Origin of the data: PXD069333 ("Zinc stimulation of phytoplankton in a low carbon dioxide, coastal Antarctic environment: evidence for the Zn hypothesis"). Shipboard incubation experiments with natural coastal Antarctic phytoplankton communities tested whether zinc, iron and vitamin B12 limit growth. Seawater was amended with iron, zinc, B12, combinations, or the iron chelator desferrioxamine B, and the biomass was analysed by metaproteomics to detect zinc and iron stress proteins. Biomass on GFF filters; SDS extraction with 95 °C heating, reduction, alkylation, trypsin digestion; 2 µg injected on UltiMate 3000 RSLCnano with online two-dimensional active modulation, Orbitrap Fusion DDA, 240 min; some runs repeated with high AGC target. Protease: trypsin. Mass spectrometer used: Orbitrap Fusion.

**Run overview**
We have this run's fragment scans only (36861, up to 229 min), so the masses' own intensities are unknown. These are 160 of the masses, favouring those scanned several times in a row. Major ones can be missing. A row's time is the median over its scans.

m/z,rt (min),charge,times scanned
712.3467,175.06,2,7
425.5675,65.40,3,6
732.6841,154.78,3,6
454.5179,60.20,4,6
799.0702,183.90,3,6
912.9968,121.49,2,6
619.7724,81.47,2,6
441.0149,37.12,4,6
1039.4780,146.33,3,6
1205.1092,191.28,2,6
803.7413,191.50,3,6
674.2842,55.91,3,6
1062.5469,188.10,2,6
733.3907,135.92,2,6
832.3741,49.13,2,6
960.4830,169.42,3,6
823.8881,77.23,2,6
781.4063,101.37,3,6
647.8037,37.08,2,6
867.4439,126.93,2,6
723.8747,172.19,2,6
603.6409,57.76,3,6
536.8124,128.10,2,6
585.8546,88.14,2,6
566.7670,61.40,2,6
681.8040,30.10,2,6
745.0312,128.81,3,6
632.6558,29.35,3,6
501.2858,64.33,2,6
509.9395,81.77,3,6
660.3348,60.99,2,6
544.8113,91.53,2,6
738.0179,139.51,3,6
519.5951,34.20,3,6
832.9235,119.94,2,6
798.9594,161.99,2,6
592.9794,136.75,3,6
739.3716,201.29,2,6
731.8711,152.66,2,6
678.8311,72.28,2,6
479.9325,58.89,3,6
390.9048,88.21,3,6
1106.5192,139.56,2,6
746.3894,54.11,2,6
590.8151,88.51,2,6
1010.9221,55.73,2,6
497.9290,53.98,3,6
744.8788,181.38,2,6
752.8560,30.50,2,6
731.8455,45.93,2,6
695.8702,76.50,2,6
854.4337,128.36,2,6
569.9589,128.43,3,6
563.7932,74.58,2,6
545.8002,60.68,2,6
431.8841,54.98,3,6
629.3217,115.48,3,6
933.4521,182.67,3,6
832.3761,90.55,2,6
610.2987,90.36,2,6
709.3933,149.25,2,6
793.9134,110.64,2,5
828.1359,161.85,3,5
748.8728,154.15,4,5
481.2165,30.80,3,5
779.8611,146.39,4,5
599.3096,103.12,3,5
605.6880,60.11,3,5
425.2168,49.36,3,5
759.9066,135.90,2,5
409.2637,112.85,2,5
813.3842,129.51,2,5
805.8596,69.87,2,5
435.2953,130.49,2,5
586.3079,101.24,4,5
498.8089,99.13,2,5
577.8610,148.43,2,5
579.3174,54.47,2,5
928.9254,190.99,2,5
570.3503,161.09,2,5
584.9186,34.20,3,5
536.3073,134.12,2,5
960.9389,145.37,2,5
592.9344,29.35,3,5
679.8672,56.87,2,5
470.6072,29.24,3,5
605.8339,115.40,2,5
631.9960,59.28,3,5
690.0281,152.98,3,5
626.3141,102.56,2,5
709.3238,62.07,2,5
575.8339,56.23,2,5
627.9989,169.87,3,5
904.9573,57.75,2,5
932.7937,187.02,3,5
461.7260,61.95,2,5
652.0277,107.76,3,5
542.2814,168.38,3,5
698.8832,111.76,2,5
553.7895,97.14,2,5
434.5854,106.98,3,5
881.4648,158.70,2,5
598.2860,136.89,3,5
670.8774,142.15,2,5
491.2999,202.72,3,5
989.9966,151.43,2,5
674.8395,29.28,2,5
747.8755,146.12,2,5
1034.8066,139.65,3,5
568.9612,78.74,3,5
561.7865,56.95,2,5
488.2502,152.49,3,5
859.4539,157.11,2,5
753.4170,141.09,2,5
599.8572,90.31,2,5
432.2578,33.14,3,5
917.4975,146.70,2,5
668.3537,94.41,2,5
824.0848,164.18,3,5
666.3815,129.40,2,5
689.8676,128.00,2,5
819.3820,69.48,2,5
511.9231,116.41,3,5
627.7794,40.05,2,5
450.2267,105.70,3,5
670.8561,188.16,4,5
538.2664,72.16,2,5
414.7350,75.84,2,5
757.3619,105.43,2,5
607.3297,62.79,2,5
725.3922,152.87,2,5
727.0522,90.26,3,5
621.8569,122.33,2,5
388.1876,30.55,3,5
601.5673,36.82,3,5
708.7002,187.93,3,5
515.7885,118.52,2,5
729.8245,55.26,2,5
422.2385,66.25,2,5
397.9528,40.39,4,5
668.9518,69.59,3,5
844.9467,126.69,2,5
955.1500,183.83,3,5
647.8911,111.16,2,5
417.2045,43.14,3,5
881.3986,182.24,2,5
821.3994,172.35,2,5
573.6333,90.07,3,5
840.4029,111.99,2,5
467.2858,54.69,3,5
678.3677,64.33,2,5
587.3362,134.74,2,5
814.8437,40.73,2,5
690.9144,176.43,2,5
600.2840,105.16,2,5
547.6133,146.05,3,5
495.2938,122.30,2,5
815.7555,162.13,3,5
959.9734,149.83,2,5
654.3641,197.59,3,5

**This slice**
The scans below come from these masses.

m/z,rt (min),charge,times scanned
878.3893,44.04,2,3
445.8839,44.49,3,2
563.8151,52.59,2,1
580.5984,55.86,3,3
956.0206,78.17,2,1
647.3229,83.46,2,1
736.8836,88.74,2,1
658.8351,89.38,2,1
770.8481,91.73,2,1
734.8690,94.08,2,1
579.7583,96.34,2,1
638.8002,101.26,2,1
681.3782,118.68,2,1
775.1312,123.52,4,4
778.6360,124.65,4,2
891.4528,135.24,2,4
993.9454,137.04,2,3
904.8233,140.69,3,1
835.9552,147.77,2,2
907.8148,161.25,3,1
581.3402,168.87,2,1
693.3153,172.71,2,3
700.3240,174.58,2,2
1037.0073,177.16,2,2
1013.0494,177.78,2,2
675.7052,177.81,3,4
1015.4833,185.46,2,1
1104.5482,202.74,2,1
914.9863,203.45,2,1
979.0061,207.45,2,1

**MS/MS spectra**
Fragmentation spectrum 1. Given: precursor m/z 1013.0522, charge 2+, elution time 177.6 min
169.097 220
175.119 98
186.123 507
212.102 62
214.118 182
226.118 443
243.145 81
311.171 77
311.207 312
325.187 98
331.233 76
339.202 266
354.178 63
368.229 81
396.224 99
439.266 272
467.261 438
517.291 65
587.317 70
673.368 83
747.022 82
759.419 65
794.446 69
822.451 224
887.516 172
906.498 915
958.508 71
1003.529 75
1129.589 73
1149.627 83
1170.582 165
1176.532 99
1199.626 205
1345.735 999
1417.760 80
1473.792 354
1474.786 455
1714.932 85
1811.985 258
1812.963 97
Ion assignments:
y3 331.23
y5 517.29
y7 759.42
y8 887.52
y12 1345.74
y12++ 673.37
y14 1473.79
y16++ 822.45
y17 1714.93
y18 1811.99
y18++ 906.50
b2 214.12
b3 311.17
a2 186.12
int PA 169.10
int PAG 226.12
int VPAG 325.19
int PAGL 339.20
int PAGLG 396.22
int PAGLGA 467.26
int PVFDK 587.32
y14 M+1 1474.79
Sequence: NVPAGLGAPVFDKLEADLAK [firm, 99%]

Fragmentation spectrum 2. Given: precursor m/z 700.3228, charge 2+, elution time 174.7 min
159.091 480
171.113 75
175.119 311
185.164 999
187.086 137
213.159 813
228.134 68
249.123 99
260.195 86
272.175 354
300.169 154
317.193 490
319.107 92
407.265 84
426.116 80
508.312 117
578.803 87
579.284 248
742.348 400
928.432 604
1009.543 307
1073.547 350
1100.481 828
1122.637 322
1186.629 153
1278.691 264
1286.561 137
Ion assignments:
y1 175.12
y5 579.28
y6 742.35
y7 928.43
y9 1100.48
y10 1286.56
b2 300.17
a2 272.18
imm. W 159.09
Sequence: LWGDWYFD[+14.0157]AGR [fair, 65%]; LWGDWYFDAGR[+14.0157] [speculative, 10%]; none of these [speculative, 25%]

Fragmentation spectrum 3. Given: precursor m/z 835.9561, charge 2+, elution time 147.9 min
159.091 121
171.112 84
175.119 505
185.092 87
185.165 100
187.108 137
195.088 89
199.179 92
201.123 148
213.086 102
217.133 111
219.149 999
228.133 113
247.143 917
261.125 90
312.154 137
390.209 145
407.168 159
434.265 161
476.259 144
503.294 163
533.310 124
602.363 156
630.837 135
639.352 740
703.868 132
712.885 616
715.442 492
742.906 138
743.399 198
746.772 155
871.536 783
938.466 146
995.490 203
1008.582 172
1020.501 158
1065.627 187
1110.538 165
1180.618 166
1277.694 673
Ion assignments:
y1 175.12
y4 390.21
y5 503.29
y6 602.36
y7 715.44
y9 871.54
y10 1008.58
y11 1065.63
y11++ 533.31
y13 1277.69
y13++ 639.35
y14++ 712.89
b2 247.14
y13-NH3++ 630.84
a2 219.15
int PD-CO 185.09
int GH 195.09
int PD 213.09
int PDGH 407.17
Sequence: FVFPDGHGVIVLASGR [firm, 99%]

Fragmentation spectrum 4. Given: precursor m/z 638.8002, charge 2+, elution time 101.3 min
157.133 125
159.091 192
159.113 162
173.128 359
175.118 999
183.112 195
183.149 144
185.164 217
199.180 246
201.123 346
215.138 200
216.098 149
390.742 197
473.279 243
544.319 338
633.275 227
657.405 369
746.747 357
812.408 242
Ion assignments: none made
Sequence: no peptide assigned

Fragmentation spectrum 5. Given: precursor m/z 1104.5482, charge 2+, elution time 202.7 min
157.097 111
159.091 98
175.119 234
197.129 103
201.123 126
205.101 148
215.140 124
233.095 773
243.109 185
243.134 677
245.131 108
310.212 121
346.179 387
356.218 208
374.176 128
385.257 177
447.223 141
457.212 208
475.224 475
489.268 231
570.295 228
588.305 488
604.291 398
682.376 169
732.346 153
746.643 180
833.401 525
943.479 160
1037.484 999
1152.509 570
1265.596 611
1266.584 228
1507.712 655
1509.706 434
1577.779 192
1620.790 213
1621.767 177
Ion assignments:
y4 489.27
y5 604.29
y6 732.35
y7 833.40
y9 1037.48
y10 1152.51
y11 1265.60
y13 1507.71
y14 1620.79
b2 233.10
b3 346.18
b4 475.22
b5 588.31
b8 943.48
b4-H2O 457.21
b5-H2O 570.30
a2 205.10
a4 447.22
int LE-CO 215.14
int NQ 243.11
int LE 243.13
int ML 245.13
int LEL 356.22
int MLE 374.18
Sequence: TMLELLNQLDGFTQDDNIK [firm, 99%]

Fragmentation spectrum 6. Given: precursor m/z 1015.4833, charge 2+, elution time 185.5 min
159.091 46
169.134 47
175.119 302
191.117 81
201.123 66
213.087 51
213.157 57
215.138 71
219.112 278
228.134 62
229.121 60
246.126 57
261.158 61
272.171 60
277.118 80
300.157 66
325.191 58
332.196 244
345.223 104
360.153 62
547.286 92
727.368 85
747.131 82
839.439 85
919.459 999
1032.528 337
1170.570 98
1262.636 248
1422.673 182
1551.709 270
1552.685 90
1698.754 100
Ion assignments:
y1 175.12
y3 345.22
y5 547.29
y8 919.46
y9 1032.53
y11 1262.64
y12 1422.67
y13 1551.71
y14 1698.75
b2 219.11
b3 332.20
a2 191.12
int FL 261.16
int FE 277.12
Sequence: AFLFEC[+57.0215]TELPQFSDAVR [good, 90%]

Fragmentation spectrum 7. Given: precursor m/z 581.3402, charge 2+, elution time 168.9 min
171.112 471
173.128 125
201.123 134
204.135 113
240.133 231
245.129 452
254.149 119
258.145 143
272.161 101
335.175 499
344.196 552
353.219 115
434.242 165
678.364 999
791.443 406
Ion assignments:
y2 204.14
y3 335.18
y4 434.24
y6 678.36
y7 791.44
b2 171.11
b3 258.15
b3-H2O 240.13
b4-H2O 353.22
int SL-CO 173.13
int SL 201.12
int PF 245.13
int ASL-H2O 254.15
int ASL 272.16
int PFV 344.20
Sequence: VASLLPFVMGK [firm, 99%]

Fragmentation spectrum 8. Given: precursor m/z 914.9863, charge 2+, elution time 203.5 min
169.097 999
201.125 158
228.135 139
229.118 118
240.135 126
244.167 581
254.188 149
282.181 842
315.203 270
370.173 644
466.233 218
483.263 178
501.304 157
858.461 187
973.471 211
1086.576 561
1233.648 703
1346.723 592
Ion assignments:
y2 244.17
y3 315.20
y8 858.46
y9 973.47
y10 1086.58
y11 1233.65
y12 1346.72
b4 370.17
b5 483.26
b5-NH3 466.23
int AP 169.10
int SI 201.13
int ID 229.12
int IAP 282.18
Sequence: NAPSIIFIDEVDSIAPK [firm, 99%]

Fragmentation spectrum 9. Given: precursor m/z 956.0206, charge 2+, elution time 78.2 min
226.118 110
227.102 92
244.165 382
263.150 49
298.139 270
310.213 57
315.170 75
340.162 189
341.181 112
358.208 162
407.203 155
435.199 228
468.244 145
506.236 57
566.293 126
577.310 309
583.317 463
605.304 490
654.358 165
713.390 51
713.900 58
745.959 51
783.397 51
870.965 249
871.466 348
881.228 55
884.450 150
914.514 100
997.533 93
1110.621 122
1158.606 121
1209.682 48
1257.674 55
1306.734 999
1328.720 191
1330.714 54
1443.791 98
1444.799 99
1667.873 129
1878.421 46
Ion assignments:
y2 244.17
y3 358.21
y5 583.32
y6 654.36
y7 783.40
y8 884.45
y9 997.53
y10 1110.62
y11 1209.68
y12 1306.73
y13 1443.79
y16++ 870.97
b5 468.24
b6 605.30
b9 914.51
b12 1257.67
b13 1328.72
b14++ 713.39
b16 1667.87
y3-NH3 341.18
y5-NH3 566.29
a6 577.31
int PQ 226.12
int PE 227.10
int APE 298.14
int PVL 310.21
int PQN 340.16
int PEAH 435.20
y16++ M+1 871.47
y13 M+1 1444.80
Sequence: VAPEAHPVLLTEAPQNPK [firm, 99%]

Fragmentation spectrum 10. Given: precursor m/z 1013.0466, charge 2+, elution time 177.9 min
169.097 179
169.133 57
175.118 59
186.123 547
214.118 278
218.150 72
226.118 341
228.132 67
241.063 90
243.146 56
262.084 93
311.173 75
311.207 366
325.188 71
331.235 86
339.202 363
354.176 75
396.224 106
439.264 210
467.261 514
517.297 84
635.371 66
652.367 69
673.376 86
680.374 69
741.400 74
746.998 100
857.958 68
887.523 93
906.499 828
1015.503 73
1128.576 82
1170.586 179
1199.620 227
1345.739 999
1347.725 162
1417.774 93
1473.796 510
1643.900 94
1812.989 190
The same precursor as scan 1 and at about the same time. Recurring here: scan 1's b3, y3, y5, y8, y12, y12++, y14 and y18++.
Ion assignments:
y2 218.15
y3 331.24
y5 517.30
y8 887.52
y12 1345.74
y12++ 673.38
y14 1473.80
y16 1643.90
y18++ 906.50
b2 214.12
b3 311.17
b8 680.37
a2 186.12
int PA 169.10
int PAG 226.12
int GLG 228.13
int VPAG 325.19
int PAGL 339.20
int PAGLG 396.22
int PAGLGA 467.26
Sequence: NVPAGLGAPVFDKLEADLAK [good, 90%]

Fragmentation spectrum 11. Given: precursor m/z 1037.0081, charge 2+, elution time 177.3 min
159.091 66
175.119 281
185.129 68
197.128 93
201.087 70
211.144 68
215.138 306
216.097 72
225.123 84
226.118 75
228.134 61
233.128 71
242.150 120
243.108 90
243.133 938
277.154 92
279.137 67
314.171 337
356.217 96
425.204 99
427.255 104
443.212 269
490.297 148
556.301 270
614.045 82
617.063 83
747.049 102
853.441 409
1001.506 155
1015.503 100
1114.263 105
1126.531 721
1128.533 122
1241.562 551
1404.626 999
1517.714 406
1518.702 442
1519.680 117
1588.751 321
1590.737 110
Ion assignments:
y1 175.12
y4 490.30
y7 853.44
y10 1126.53
y11 1241.56
y12 1404.63
y13 1517.71
y14 1588.75
b2 243.13
b3 356.22
b5 556.30
b2-H2O 225.12
a2 215.14
int AL 185.13
int EA 201.09
int LY 277.15
int IEA 314.17
int IEAL 427.26
int EIEA 443.21
Sequence: LEIEALYDGTDFSETLTR [firm, 99%]

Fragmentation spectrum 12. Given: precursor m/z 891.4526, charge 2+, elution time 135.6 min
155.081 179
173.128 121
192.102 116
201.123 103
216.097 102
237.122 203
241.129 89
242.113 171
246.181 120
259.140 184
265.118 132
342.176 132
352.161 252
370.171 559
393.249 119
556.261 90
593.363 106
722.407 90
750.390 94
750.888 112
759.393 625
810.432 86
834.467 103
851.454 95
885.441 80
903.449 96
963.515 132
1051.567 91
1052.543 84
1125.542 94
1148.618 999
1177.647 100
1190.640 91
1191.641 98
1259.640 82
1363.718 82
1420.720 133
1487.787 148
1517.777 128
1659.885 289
Ion assignments:
y2 246.18
y3 393.25
y5 593.36
y6 722.41
y7 851.45
y9 1051.57
y10 1148.62
y12 1363.72
y13 1420.72
y14 1517.78
y14++ 759.39
b2 265.12
y11-NH3 1259.64
y14-H2O++ 750.39
y14-NH3++ 750.89
a2 237.12
int PG 155.08
int SI-CO 173.13
int SI 201.12
int SQ 216.10
int PGS 242.11
int PGSQ 370.17
int PSIEE 556.26
Sequence: YTPGSQPSIEESLFVK [firm, 99%]

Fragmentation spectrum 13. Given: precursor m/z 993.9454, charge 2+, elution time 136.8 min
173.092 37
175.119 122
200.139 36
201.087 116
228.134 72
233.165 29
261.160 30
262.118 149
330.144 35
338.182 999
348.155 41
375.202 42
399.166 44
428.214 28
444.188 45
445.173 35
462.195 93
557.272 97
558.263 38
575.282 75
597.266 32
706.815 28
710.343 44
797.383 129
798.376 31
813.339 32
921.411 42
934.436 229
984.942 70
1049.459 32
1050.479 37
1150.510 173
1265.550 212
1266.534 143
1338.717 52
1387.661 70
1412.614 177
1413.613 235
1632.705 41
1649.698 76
Ion assignments:
y1 175.12
y2 338.18
y6 710.34
y7 797.38
y8 934.44
y9 1049.46
y10 1150.51
y11 1265.55
y12 1412.61
y12++ 706.82
b2 201.09
b3 348.16
b4 462.20
b5 575.28
b15 1649.70
b3-H2O 330.14
b4-H2O 444.19
b4-NH3 445.17
b5-H2O 557.27
b5-NH3 558.26
b8-NH3 921.41
b15-NH3 1632.71
a2 173.09
precursor-H2O++ 984.94
int NL-CO 200.14
int NL 228.13
int LF-CO 233.17
int LF 261.16
int FN 262.12
int FNL 375.20
y12 M+1 1413.61
Sequence: EAFNLFDTDHSGSIDYR [firm, 99%]

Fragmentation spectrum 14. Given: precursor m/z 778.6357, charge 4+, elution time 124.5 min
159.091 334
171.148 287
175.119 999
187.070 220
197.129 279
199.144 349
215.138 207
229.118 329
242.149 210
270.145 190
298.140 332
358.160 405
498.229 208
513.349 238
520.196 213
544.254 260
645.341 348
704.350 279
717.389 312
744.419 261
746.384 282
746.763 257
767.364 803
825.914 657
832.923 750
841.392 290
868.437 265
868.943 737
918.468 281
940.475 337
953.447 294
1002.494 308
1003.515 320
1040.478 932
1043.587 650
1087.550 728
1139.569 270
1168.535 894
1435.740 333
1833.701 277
Ion assignments:
y1 175.12
y4 513.35
y8 1002.49
y9 1139.57
y14++ 832.92
y15++ 868.44
b2 199.14
b8 841.39
y12-NH3 1435.74
a2 171.15
int PAE 298.14
Sequence: VVETDPAEYC[+57.0215]IVAPDTVIHC[+57.0215]E[+14.0157]GEPIKR [speculative, 20%]; VVETDPAEYC[+57.0215]IVAPDTVIHC[+57.0215]EGE[+14.0157]PIKR [speculative, 20%]; none of these [tentative, 60%]

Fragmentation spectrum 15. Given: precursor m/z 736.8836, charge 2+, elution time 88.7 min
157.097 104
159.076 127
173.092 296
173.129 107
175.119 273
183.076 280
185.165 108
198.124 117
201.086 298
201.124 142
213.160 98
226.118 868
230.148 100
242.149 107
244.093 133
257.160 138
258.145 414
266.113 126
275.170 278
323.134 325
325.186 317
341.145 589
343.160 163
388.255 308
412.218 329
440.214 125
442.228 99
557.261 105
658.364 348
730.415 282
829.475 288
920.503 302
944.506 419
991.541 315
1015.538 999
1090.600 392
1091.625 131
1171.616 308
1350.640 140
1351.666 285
Ion assignments:
y2 275.17
y3 388.26
y7 829.48
y8 944.51
y9 1015.54
y11 1171.62
b2 201.09
y2-H2O 257.16
y2-NH3 258.15
b2-H2O 183.08
b4-H2O 341.15
b5-H2O 440.21
a2 173.09
int GV 157.10
int TG 159.08
int VI-CO 185.17
int VI 213.16
int IQ 242.15
int NE 244.09
int VNE 343.16
int VNEV 442.23
Sequence: EATGVADVNEVIQK [firm, 99%]

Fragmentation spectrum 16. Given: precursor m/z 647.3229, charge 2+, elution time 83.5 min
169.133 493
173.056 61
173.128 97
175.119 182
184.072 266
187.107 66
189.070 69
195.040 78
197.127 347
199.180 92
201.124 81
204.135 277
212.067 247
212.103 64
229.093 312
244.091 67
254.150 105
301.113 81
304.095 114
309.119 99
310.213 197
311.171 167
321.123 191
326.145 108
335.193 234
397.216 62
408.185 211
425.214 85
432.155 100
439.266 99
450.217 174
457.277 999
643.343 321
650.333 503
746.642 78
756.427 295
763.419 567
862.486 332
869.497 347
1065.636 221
Ion assignments:
y3 335.19
y4 450.22
y6 650.33
y7 763.42
y8 862.49
b2 189.07
b3 304.10
b4 432.16
int GDQ 301.11
Sequence: MGDQVLSIDSTK [firm, 99%]
Probably co-isolated: NNPVLIGEPGVGK/2 at m/z 647.36, with y2 204.14, b2 229.09, b3 326.15, b4 425.21, y5 457.28, y7 643.34, y8 756.43, y11 1065.64

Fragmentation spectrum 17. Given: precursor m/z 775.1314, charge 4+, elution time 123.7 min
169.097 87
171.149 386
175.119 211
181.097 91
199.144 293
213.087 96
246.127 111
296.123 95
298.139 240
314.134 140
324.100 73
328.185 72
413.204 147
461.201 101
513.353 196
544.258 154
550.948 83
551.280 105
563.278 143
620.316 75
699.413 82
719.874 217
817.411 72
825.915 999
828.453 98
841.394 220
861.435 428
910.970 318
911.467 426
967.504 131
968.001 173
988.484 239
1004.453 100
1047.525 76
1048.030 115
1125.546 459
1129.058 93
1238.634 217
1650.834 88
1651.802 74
Ion assignments:
y1 175.12
y4 513.35
y6 699.41
y7 828.45
y8 988.48
y9 1125.55
y9++ 563.28
y10 1238.63
y12++ 719.87
y14 1650.83
y14++ 825.92
y14+++ 550.95
y15++ 861.44
y16++ 910.97
y17++ 967.50
y18++ 1047.53
y19++ 1129.06
b2 199.14
b3 328.19
b5 544.26
b8 841.39
b9 1004.45
y14-NH3++ 817.41
a2 171.15
int PA 169.10
int DP 213.09
int TDP-H2O 296.12
int PAE 298.14
int TDP 314.13
int YC[+57.0215] 324.10
int PDTV 413.20
int PAEY 461.20
y14+++ M+1 551.28
y16++ M+1 911.47
y17++ M+1 968.00
y18++ M+1 1048.03
Sequence: VVETDPAEYC[+57.0215]IVAPDTVIHC[+57.0215]EGEPIKR [firm, 99%]

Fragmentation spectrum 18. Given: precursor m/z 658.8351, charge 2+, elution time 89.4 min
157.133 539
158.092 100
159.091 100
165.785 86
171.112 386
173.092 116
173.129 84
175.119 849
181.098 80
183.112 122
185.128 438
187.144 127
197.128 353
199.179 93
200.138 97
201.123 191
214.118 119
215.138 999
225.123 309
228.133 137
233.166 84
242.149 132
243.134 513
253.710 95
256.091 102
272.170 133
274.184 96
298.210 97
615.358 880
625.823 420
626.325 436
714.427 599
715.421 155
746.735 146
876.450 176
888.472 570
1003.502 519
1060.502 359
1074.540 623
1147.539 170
Ion assignments:
y1 175.12
y2 274.18
y5 615.36
y6 714.43
y7 888.47
y8 1003.50
y9 1074.54
b2 243.13
y1-NH3 158.09
b2-H2O 225.12
a2 215.14
int LA-CO 157.13
int LA 185.13
int QV-CO 200.14
int VN 214.12
int QV 228.13
Sequence: ELADC[+71.0371]VNQVVR [good, 90%]

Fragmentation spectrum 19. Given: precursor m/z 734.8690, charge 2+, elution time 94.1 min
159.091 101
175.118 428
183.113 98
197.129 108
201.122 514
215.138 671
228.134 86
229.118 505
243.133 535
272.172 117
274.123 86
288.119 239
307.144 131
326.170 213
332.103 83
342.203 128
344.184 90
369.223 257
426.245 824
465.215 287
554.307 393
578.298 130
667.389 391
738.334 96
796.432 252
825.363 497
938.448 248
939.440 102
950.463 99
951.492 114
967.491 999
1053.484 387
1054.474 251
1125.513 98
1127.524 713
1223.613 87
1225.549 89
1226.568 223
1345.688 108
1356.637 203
Ion assignments:
y1 175.12
y2 272.17
y3 369.22
y4 426.25
y5 554.31
y6 667.39
y7 796.43
y9 967.49
y10 1127.52
b2 229.12
b3 342.20
y9-NH3 950.46
a2 201.12
int EL-CO 215.14
int EL 243.13
int LC[+57.0215] 274.12
int C[+57.0215]GN 332.10
Sequence: IDLC[+57.0215]GNELQGPPR [good, 90%]

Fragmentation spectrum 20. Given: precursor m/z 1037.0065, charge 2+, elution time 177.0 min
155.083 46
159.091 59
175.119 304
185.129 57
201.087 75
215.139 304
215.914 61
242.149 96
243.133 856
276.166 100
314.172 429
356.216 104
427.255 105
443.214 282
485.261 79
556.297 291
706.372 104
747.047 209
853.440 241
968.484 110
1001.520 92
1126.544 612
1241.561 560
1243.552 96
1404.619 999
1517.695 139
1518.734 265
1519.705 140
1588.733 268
The same precursor as scan 11 and at about the same time. Recurring here: that scan's b5, y1, y7, y10, y11, y12, y13 and y14.
Ion assignments:
y1 175.12
y2 276.17
y6 706.37
y7 853.44
y10 1126.54
y11 1241.56
y12 1404.62
y13 1517.70
y14 1588.73
b2 243.13
b3 356.22
b4 485.26
b5 556.30
a2 215.14
int AL 185.13
int EA 201.09
int IEA 314.17
int IEAL 427.26
int EIEA 443.21
Sequence: LEIEALYDGTDFSETLTR [firm, 99%]

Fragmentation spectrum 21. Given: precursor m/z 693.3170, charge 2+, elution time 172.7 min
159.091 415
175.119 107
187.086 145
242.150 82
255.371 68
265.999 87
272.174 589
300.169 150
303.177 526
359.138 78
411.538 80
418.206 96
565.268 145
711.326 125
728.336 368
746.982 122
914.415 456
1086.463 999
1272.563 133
Ion assignments:
y1 175.12
y3 303.18
y4 418.21
y5 565.27
y6 728.34
y7 914.42
y9 1086.46
y10 1272.56
b2 300.17
a2 272.17
int WGD 359.14
imm. W 159.09
Sequence: LWGDWYFDAGR [firm, 99%]

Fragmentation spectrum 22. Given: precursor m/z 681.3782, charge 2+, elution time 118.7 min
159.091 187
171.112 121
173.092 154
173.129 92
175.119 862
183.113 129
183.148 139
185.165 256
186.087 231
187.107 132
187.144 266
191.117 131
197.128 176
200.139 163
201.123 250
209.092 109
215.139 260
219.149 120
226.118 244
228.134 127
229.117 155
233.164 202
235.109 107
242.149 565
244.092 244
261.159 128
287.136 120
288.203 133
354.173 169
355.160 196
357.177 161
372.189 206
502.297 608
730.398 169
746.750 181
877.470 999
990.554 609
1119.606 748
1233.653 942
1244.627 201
Ion assignments:
y1 175.12
y4 502.30
y6 730.40
y7 877.47
y8 990.55
y9 1119.61
y10 1233.65
b3 372.19
y2-NH3 287.14
b2-NH3 226.12
b3-H2O 354.17
b3-NH3 355.16
int LD-CO 201.12
int LD 229.12
int IF-CO 233.16
int NE 244.09
int IF 261.16
int NEI 357.18
Sequence: KNEIFLDVVER [firm, 99%]

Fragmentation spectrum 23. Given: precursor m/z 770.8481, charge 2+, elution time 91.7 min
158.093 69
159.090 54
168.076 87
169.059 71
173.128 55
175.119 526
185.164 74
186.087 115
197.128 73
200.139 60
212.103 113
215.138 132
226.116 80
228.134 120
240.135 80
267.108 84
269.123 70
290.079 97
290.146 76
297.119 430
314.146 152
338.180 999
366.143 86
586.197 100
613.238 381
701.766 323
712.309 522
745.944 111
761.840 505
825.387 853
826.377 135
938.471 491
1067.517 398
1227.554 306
Ion assignments:
y1 175.12
y2 338.18
y4 613.24
y5 712.31
y6 825.39
y7 938.47
y8 1067.52
y9 1227.55
b2 186.09
b3 314.15
b2-H2O 168.08
b2-NH3 169.06
b3-NH3 297.12
b5-NH3 586.20
a2 158.09
precursor-H2O++ 761.84
int C[+57.0215]E 290.08
Sequence: QGQC[+57.0215]EILVC[+57.0215]DYR [firm, 99%]

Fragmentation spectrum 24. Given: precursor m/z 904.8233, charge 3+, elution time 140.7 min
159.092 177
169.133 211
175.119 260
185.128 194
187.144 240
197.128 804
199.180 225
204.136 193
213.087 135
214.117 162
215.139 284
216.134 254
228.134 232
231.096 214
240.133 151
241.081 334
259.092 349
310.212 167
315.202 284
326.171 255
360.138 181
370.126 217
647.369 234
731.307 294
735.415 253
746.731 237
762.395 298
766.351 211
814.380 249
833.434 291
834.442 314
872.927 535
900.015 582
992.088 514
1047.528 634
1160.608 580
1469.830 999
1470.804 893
Ion assignments:
y6 647.37
y7 762.40
y8 833.43
y10 1047.53
y11 1160.61
y14 1469.83
y14++ 735.42
b2 215.14
b6 731.31
b2-H2O 197.13
b3-H2O 326.17
a2 187.14
int LA 185.13
int TE-H2O 213.09
int SK 216.13
int TE 231.10
int EE-H2O 241.08
int EE 259.09
int PVL 310.21
int TEE 360.14
Sequence: LTEEEELALSKPVLIDVADDKGVTK [good, 90%]

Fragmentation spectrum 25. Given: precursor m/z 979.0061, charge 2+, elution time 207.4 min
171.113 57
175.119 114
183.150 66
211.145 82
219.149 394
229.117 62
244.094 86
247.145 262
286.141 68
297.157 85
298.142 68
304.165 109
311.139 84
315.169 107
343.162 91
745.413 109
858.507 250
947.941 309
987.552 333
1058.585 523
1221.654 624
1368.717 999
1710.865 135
Ion assignments:
y1 175.12
y6 745.41
y7 858.51
y8 987.55
y9 1058.59
y10 1221.65
y11 1368.72
y15 1710.87
b2 247.15
a2 219.15
int VA 171.11
int NE 244.09
int VAD 286.14
int GVF 304.17
int FY 311.14
int VADG 343.16
Sequence: FVADGVFYAELNELLTR [firm, 99%]

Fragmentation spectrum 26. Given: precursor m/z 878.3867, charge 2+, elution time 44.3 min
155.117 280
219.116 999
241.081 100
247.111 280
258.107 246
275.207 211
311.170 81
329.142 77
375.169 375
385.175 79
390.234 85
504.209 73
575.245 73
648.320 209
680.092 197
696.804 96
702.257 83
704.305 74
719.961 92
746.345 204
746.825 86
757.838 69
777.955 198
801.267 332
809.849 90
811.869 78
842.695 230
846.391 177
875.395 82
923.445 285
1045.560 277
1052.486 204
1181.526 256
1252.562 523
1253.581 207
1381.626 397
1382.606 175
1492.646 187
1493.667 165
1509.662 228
Ion assignments:
y2 275.21
y3 390.23
y5 648.32
y7 923.45
y8 1052.49
y9 1181.53
y10 1252.56
y12 1509.66
b2 247.11
b3 375.17
b4 504.21
b5 575.25
y12-NH3 1492.65
y12-NH3++ 746.83
b3-CH4SO 311.17
a2 219.12
precursor-CH4SO++ 846.39
int QE 258.11
int QEA 329.14
Sequence: M[+15.9949]VQEAEEFQEEDKK [good, 90%]

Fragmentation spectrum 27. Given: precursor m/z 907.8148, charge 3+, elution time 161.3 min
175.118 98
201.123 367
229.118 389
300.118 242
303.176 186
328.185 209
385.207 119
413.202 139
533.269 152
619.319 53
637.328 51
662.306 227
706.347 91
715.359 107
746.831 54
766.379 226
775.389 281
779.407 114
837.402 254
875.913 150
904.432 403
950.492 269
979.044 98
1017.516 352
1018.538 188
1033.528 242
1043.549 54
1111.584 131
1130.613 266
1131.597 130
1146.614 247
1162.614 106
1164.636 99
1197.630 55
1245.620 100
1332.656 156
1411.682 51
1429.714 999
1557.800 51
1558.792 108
Ion assignments:
y1 175.12
y2 303.18
y4 533.27
y5 662.31
y6 775.39
y7 904.43
y8 1017.52
y9 1130.61
y10 1245.62
y11 1332.66
y12 1429.71
y12++ 715.36
y13 1557.80
y13++ 779.41
y19++ 1111.58
y21++ 1197.63
b2 229.12
b3 328.19
b6 637.33
b7 766.38
b8 837.40
b9 950.49
b11 1164.64
y12-H2O 1411.68
y12-H2O++ 706.35
b6-H2O 619.32
b10-H2O 1033.53
b11-H2O 1146.61
a2 201.12
int PSD 300.12
int PSDI 413.20
Sequence: DLVATHEALTLKPSDILEIETEQR [firm, 99%]

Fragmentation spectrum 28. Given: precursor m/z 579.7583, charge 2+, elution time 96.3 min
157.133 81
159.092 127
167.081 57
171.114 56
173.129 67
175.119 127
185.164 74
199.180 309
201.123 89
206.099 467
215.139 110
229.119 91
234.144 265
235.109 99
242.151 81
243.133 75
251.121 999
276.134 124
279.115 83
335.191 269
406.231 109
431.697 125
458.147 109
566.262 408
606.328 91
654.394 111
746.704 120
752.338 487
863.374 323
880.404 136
Ion assignments:
y2 234.14
y3 335.19
y4 406.23
y5 566.26
y6 752.34
y7 880.40
b2 279.12
y7-NH3 863.37
y7-H2O++ 431.70
a2 251.12
int FQ 276.13
imm. W 159.09
Sequence: MFQWC[+57.0215]ATSK [firm, 99%]

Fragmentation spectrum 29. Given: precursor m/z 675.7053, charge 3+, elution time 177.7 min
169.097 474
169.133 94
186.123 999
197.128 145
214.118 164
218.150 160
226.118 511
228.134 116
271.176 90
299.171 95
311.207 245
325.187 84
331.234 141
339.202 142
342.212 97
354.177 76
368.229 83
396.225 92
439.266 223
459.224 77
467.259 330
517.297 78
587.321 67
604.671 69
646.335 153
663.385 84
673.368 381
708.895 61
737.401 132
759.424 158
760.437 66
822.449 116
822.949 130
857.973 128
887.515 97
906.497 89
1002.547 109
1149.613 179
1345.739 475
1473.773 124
Same neutral mass as scan 1, in a different charge state and at about the same time. Recurring here: scan 1's y3, y5, y7, y8, y12, y12++, y16++ and y18++.
Ion assignments:
y2 218.15
y3 331.23
y5 517.30
y6 646.34
y7 759.42
y8 887.52
y9 1002.55
y10 1149.61
y12 1345.74
y12++ 673.37
y13++ 708.90
y14++ 737.40
y16++ 822.45
y17++ 857.97
y18++ 906.50
y18+++ 604.67
b2 214.12
a2 186.12
int PA 169.10
int VP-CO 169.13
int VP 197.13
int PAG 226.12
int GLG 228.13
int AGLG 299.17
int VPAG 325.19
int PAGL 339.20
int PAGLG 396.23
int PVFD 459.22
int PAGLGA 467.26
int PVFDK 587.32
y16++ M+1 822.95
Sequence: NVPAGLGAPVFDKLEADLAK [firm, 99%]

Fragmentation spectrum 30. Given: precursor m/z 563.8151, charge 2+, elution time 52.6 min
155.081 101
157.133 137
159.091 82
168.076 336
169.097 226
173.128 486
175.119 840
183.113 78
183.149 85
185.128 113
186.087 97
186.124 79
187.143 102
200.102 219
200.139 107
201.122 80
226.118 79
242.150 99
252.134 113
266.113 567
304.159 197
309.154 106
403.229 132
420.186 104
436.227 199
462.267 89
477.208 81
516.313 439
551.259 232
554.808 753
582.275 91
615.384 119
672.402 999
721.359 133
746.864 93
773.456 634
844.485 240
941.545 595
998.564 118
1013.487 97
Ion assignments:
y1 175.12
y2 304.16
y3 403.23
y4 516.31
y5 615.38
y6 672.40
y7 773.46
y8 844.49
y9 941.55
y10 998.56
b2 186.09
y9-H2O++ 462.27
b2-H2O 168.08
b3-NH3 266.11
precursor-H2O++ 554.81
int GP 155.08
int PA 169.10
int GPA 226.12
Sequence: QGPATGVIVER [firm, 99%]

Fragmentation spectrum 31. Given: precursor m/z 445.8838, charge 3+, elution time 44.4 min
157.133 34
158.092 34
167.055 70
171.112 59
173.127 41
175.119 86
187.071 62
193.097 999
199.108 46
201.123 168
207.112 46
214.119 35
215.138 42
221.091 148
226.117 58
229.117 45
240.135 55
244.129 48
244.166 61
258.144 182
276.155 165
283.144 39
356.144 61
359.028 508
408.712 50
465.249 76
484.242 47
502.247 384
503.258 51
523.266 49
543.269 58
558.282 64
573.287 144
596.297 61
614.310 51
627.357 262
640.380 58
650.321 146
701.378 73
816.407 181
Ion assignments:
y2 276.16
y4 502.25
y5 573.29
y6 701.38
y7 816.41
y7++ 408.71
y8++ 465.25
y10++ 558.28
b2 221.09
y2-H2O 258.14
y4-H2O 484.24
a2 193.10
int AD 187.07
int DI-CO 201.12
int DI 229.12
int DK 244.13
int PEE 356.14
Sequence: GYADIDKAPEEK [good, 90%]

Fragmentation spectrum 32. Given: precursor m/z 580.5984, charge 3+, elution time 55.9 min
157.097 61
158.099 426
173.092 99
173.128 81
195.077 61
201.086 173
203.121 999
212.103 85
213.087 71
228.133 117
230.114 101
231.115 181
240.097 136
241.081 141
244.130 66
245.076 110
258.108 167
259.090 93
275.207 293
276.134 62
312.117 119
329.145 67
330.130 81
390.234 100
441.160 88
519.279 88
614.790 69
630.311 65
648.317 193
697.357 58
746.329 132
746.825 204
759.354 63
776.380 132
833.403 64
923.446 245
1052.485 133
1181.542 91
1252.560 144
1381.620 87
Relative to scan 26, this peptide measures about 15.99 Da lighter. Recurring here: scan 26's y2, y3, y5, y7, y8, y9 and y10.
Ion assignments:
y2 275.21
y3 390.23
y4 519.28
y5 648.32
y6 776.38
y7 923.45
y8 1052.49
y9 1181.54
y10 1252.56
y11 1381.62
b2 231.12
y5-H2O 630.31
y6-NH3 759.35
y12-H2O++ 746.33
y12-NH3++ 746.83
a2 203.12
int EA-CO 173.09
int EA 201.09
int VQ 228.13
int QE-CO 230.11
int QE-H2O 240.10
int EE-H2O 241.08
int DK 244.13
int ED 245.08
int QE 258.11
int EE 259.09
int FQ 276.13
int EAE-H2O 312.12
int QEA 329.15
int EAE 330.13
Sequence: MVQEAEEFQEEDKK [firm, 99%]

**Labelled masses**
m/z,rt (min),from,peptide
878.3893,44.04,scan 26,M[+15.9949]VQEAEEFQEEDKK
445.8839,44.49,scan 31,GYADIDKAPEEK
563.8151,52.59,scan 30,QGPATGVIVER
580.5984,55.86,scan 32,MVQEAEEFQEEDKK
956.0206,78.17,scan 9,VAPEAHPVLLTEAPQNPK
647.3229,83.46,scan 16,MGDQVLSIDSTK
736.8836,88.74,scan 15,EATGVADVNEVIQK
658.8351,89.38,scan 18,ELADC[+71.0371]VNQVVR
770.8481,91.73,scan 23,QGQC[+57.0215]EILVC[+57.0215]DYR
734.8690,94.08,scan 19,IDLC[+57.0215]GNELQGPPR
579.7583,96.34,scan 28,MFQWC[+57.0215]ATSK
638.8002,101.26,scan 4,unknown
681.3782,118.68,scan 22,KNEIFLDVVER
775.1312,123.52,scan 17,VVETDPAEYC[+57.0215]IVAPDTVIHC[+57.0215]EGEPIKR
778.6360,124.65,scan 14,VVETDPAEYC[+57.0215]IVAPDTVIHC[+57.0215]E[+14.0157]GEPIKR (only a guess)
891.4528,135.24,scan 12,YTPGSQPSIEESLFVK
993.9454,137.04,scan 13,EAFNLFDTDHSGSIDYR
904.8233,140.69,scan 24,LTEEEELALSKPVLIDVADDKGVTK
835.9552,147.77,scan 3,FVFPDGHGVIVLASGR
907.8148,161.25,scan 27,DLVATHEALTLKPSDILEIETEQR
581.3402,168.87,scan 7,VASLLPFVMGK
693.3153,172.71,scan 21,LWGDWYFDAGR
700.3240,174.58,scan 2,LWGDWYFD[+14.0157]AGR (uncertain)
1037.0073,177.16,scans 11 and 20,LEIEALYDGTDFSETLTR
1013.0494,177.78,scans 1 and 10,NVPAGLGAPVFDKLEADLAK
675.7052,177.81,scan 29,NVPAGLGAPVFDKLEADLAK
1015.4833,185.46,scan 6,AFLFEC[+57.0215]TELPQFSDAVR
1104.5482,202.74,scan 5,TMLELLNQLDGFTQDDNIK
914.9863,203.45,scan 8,NAPSIIFIDEVDSIAPK
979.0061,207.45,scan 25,FVADGVFYAELNELLTR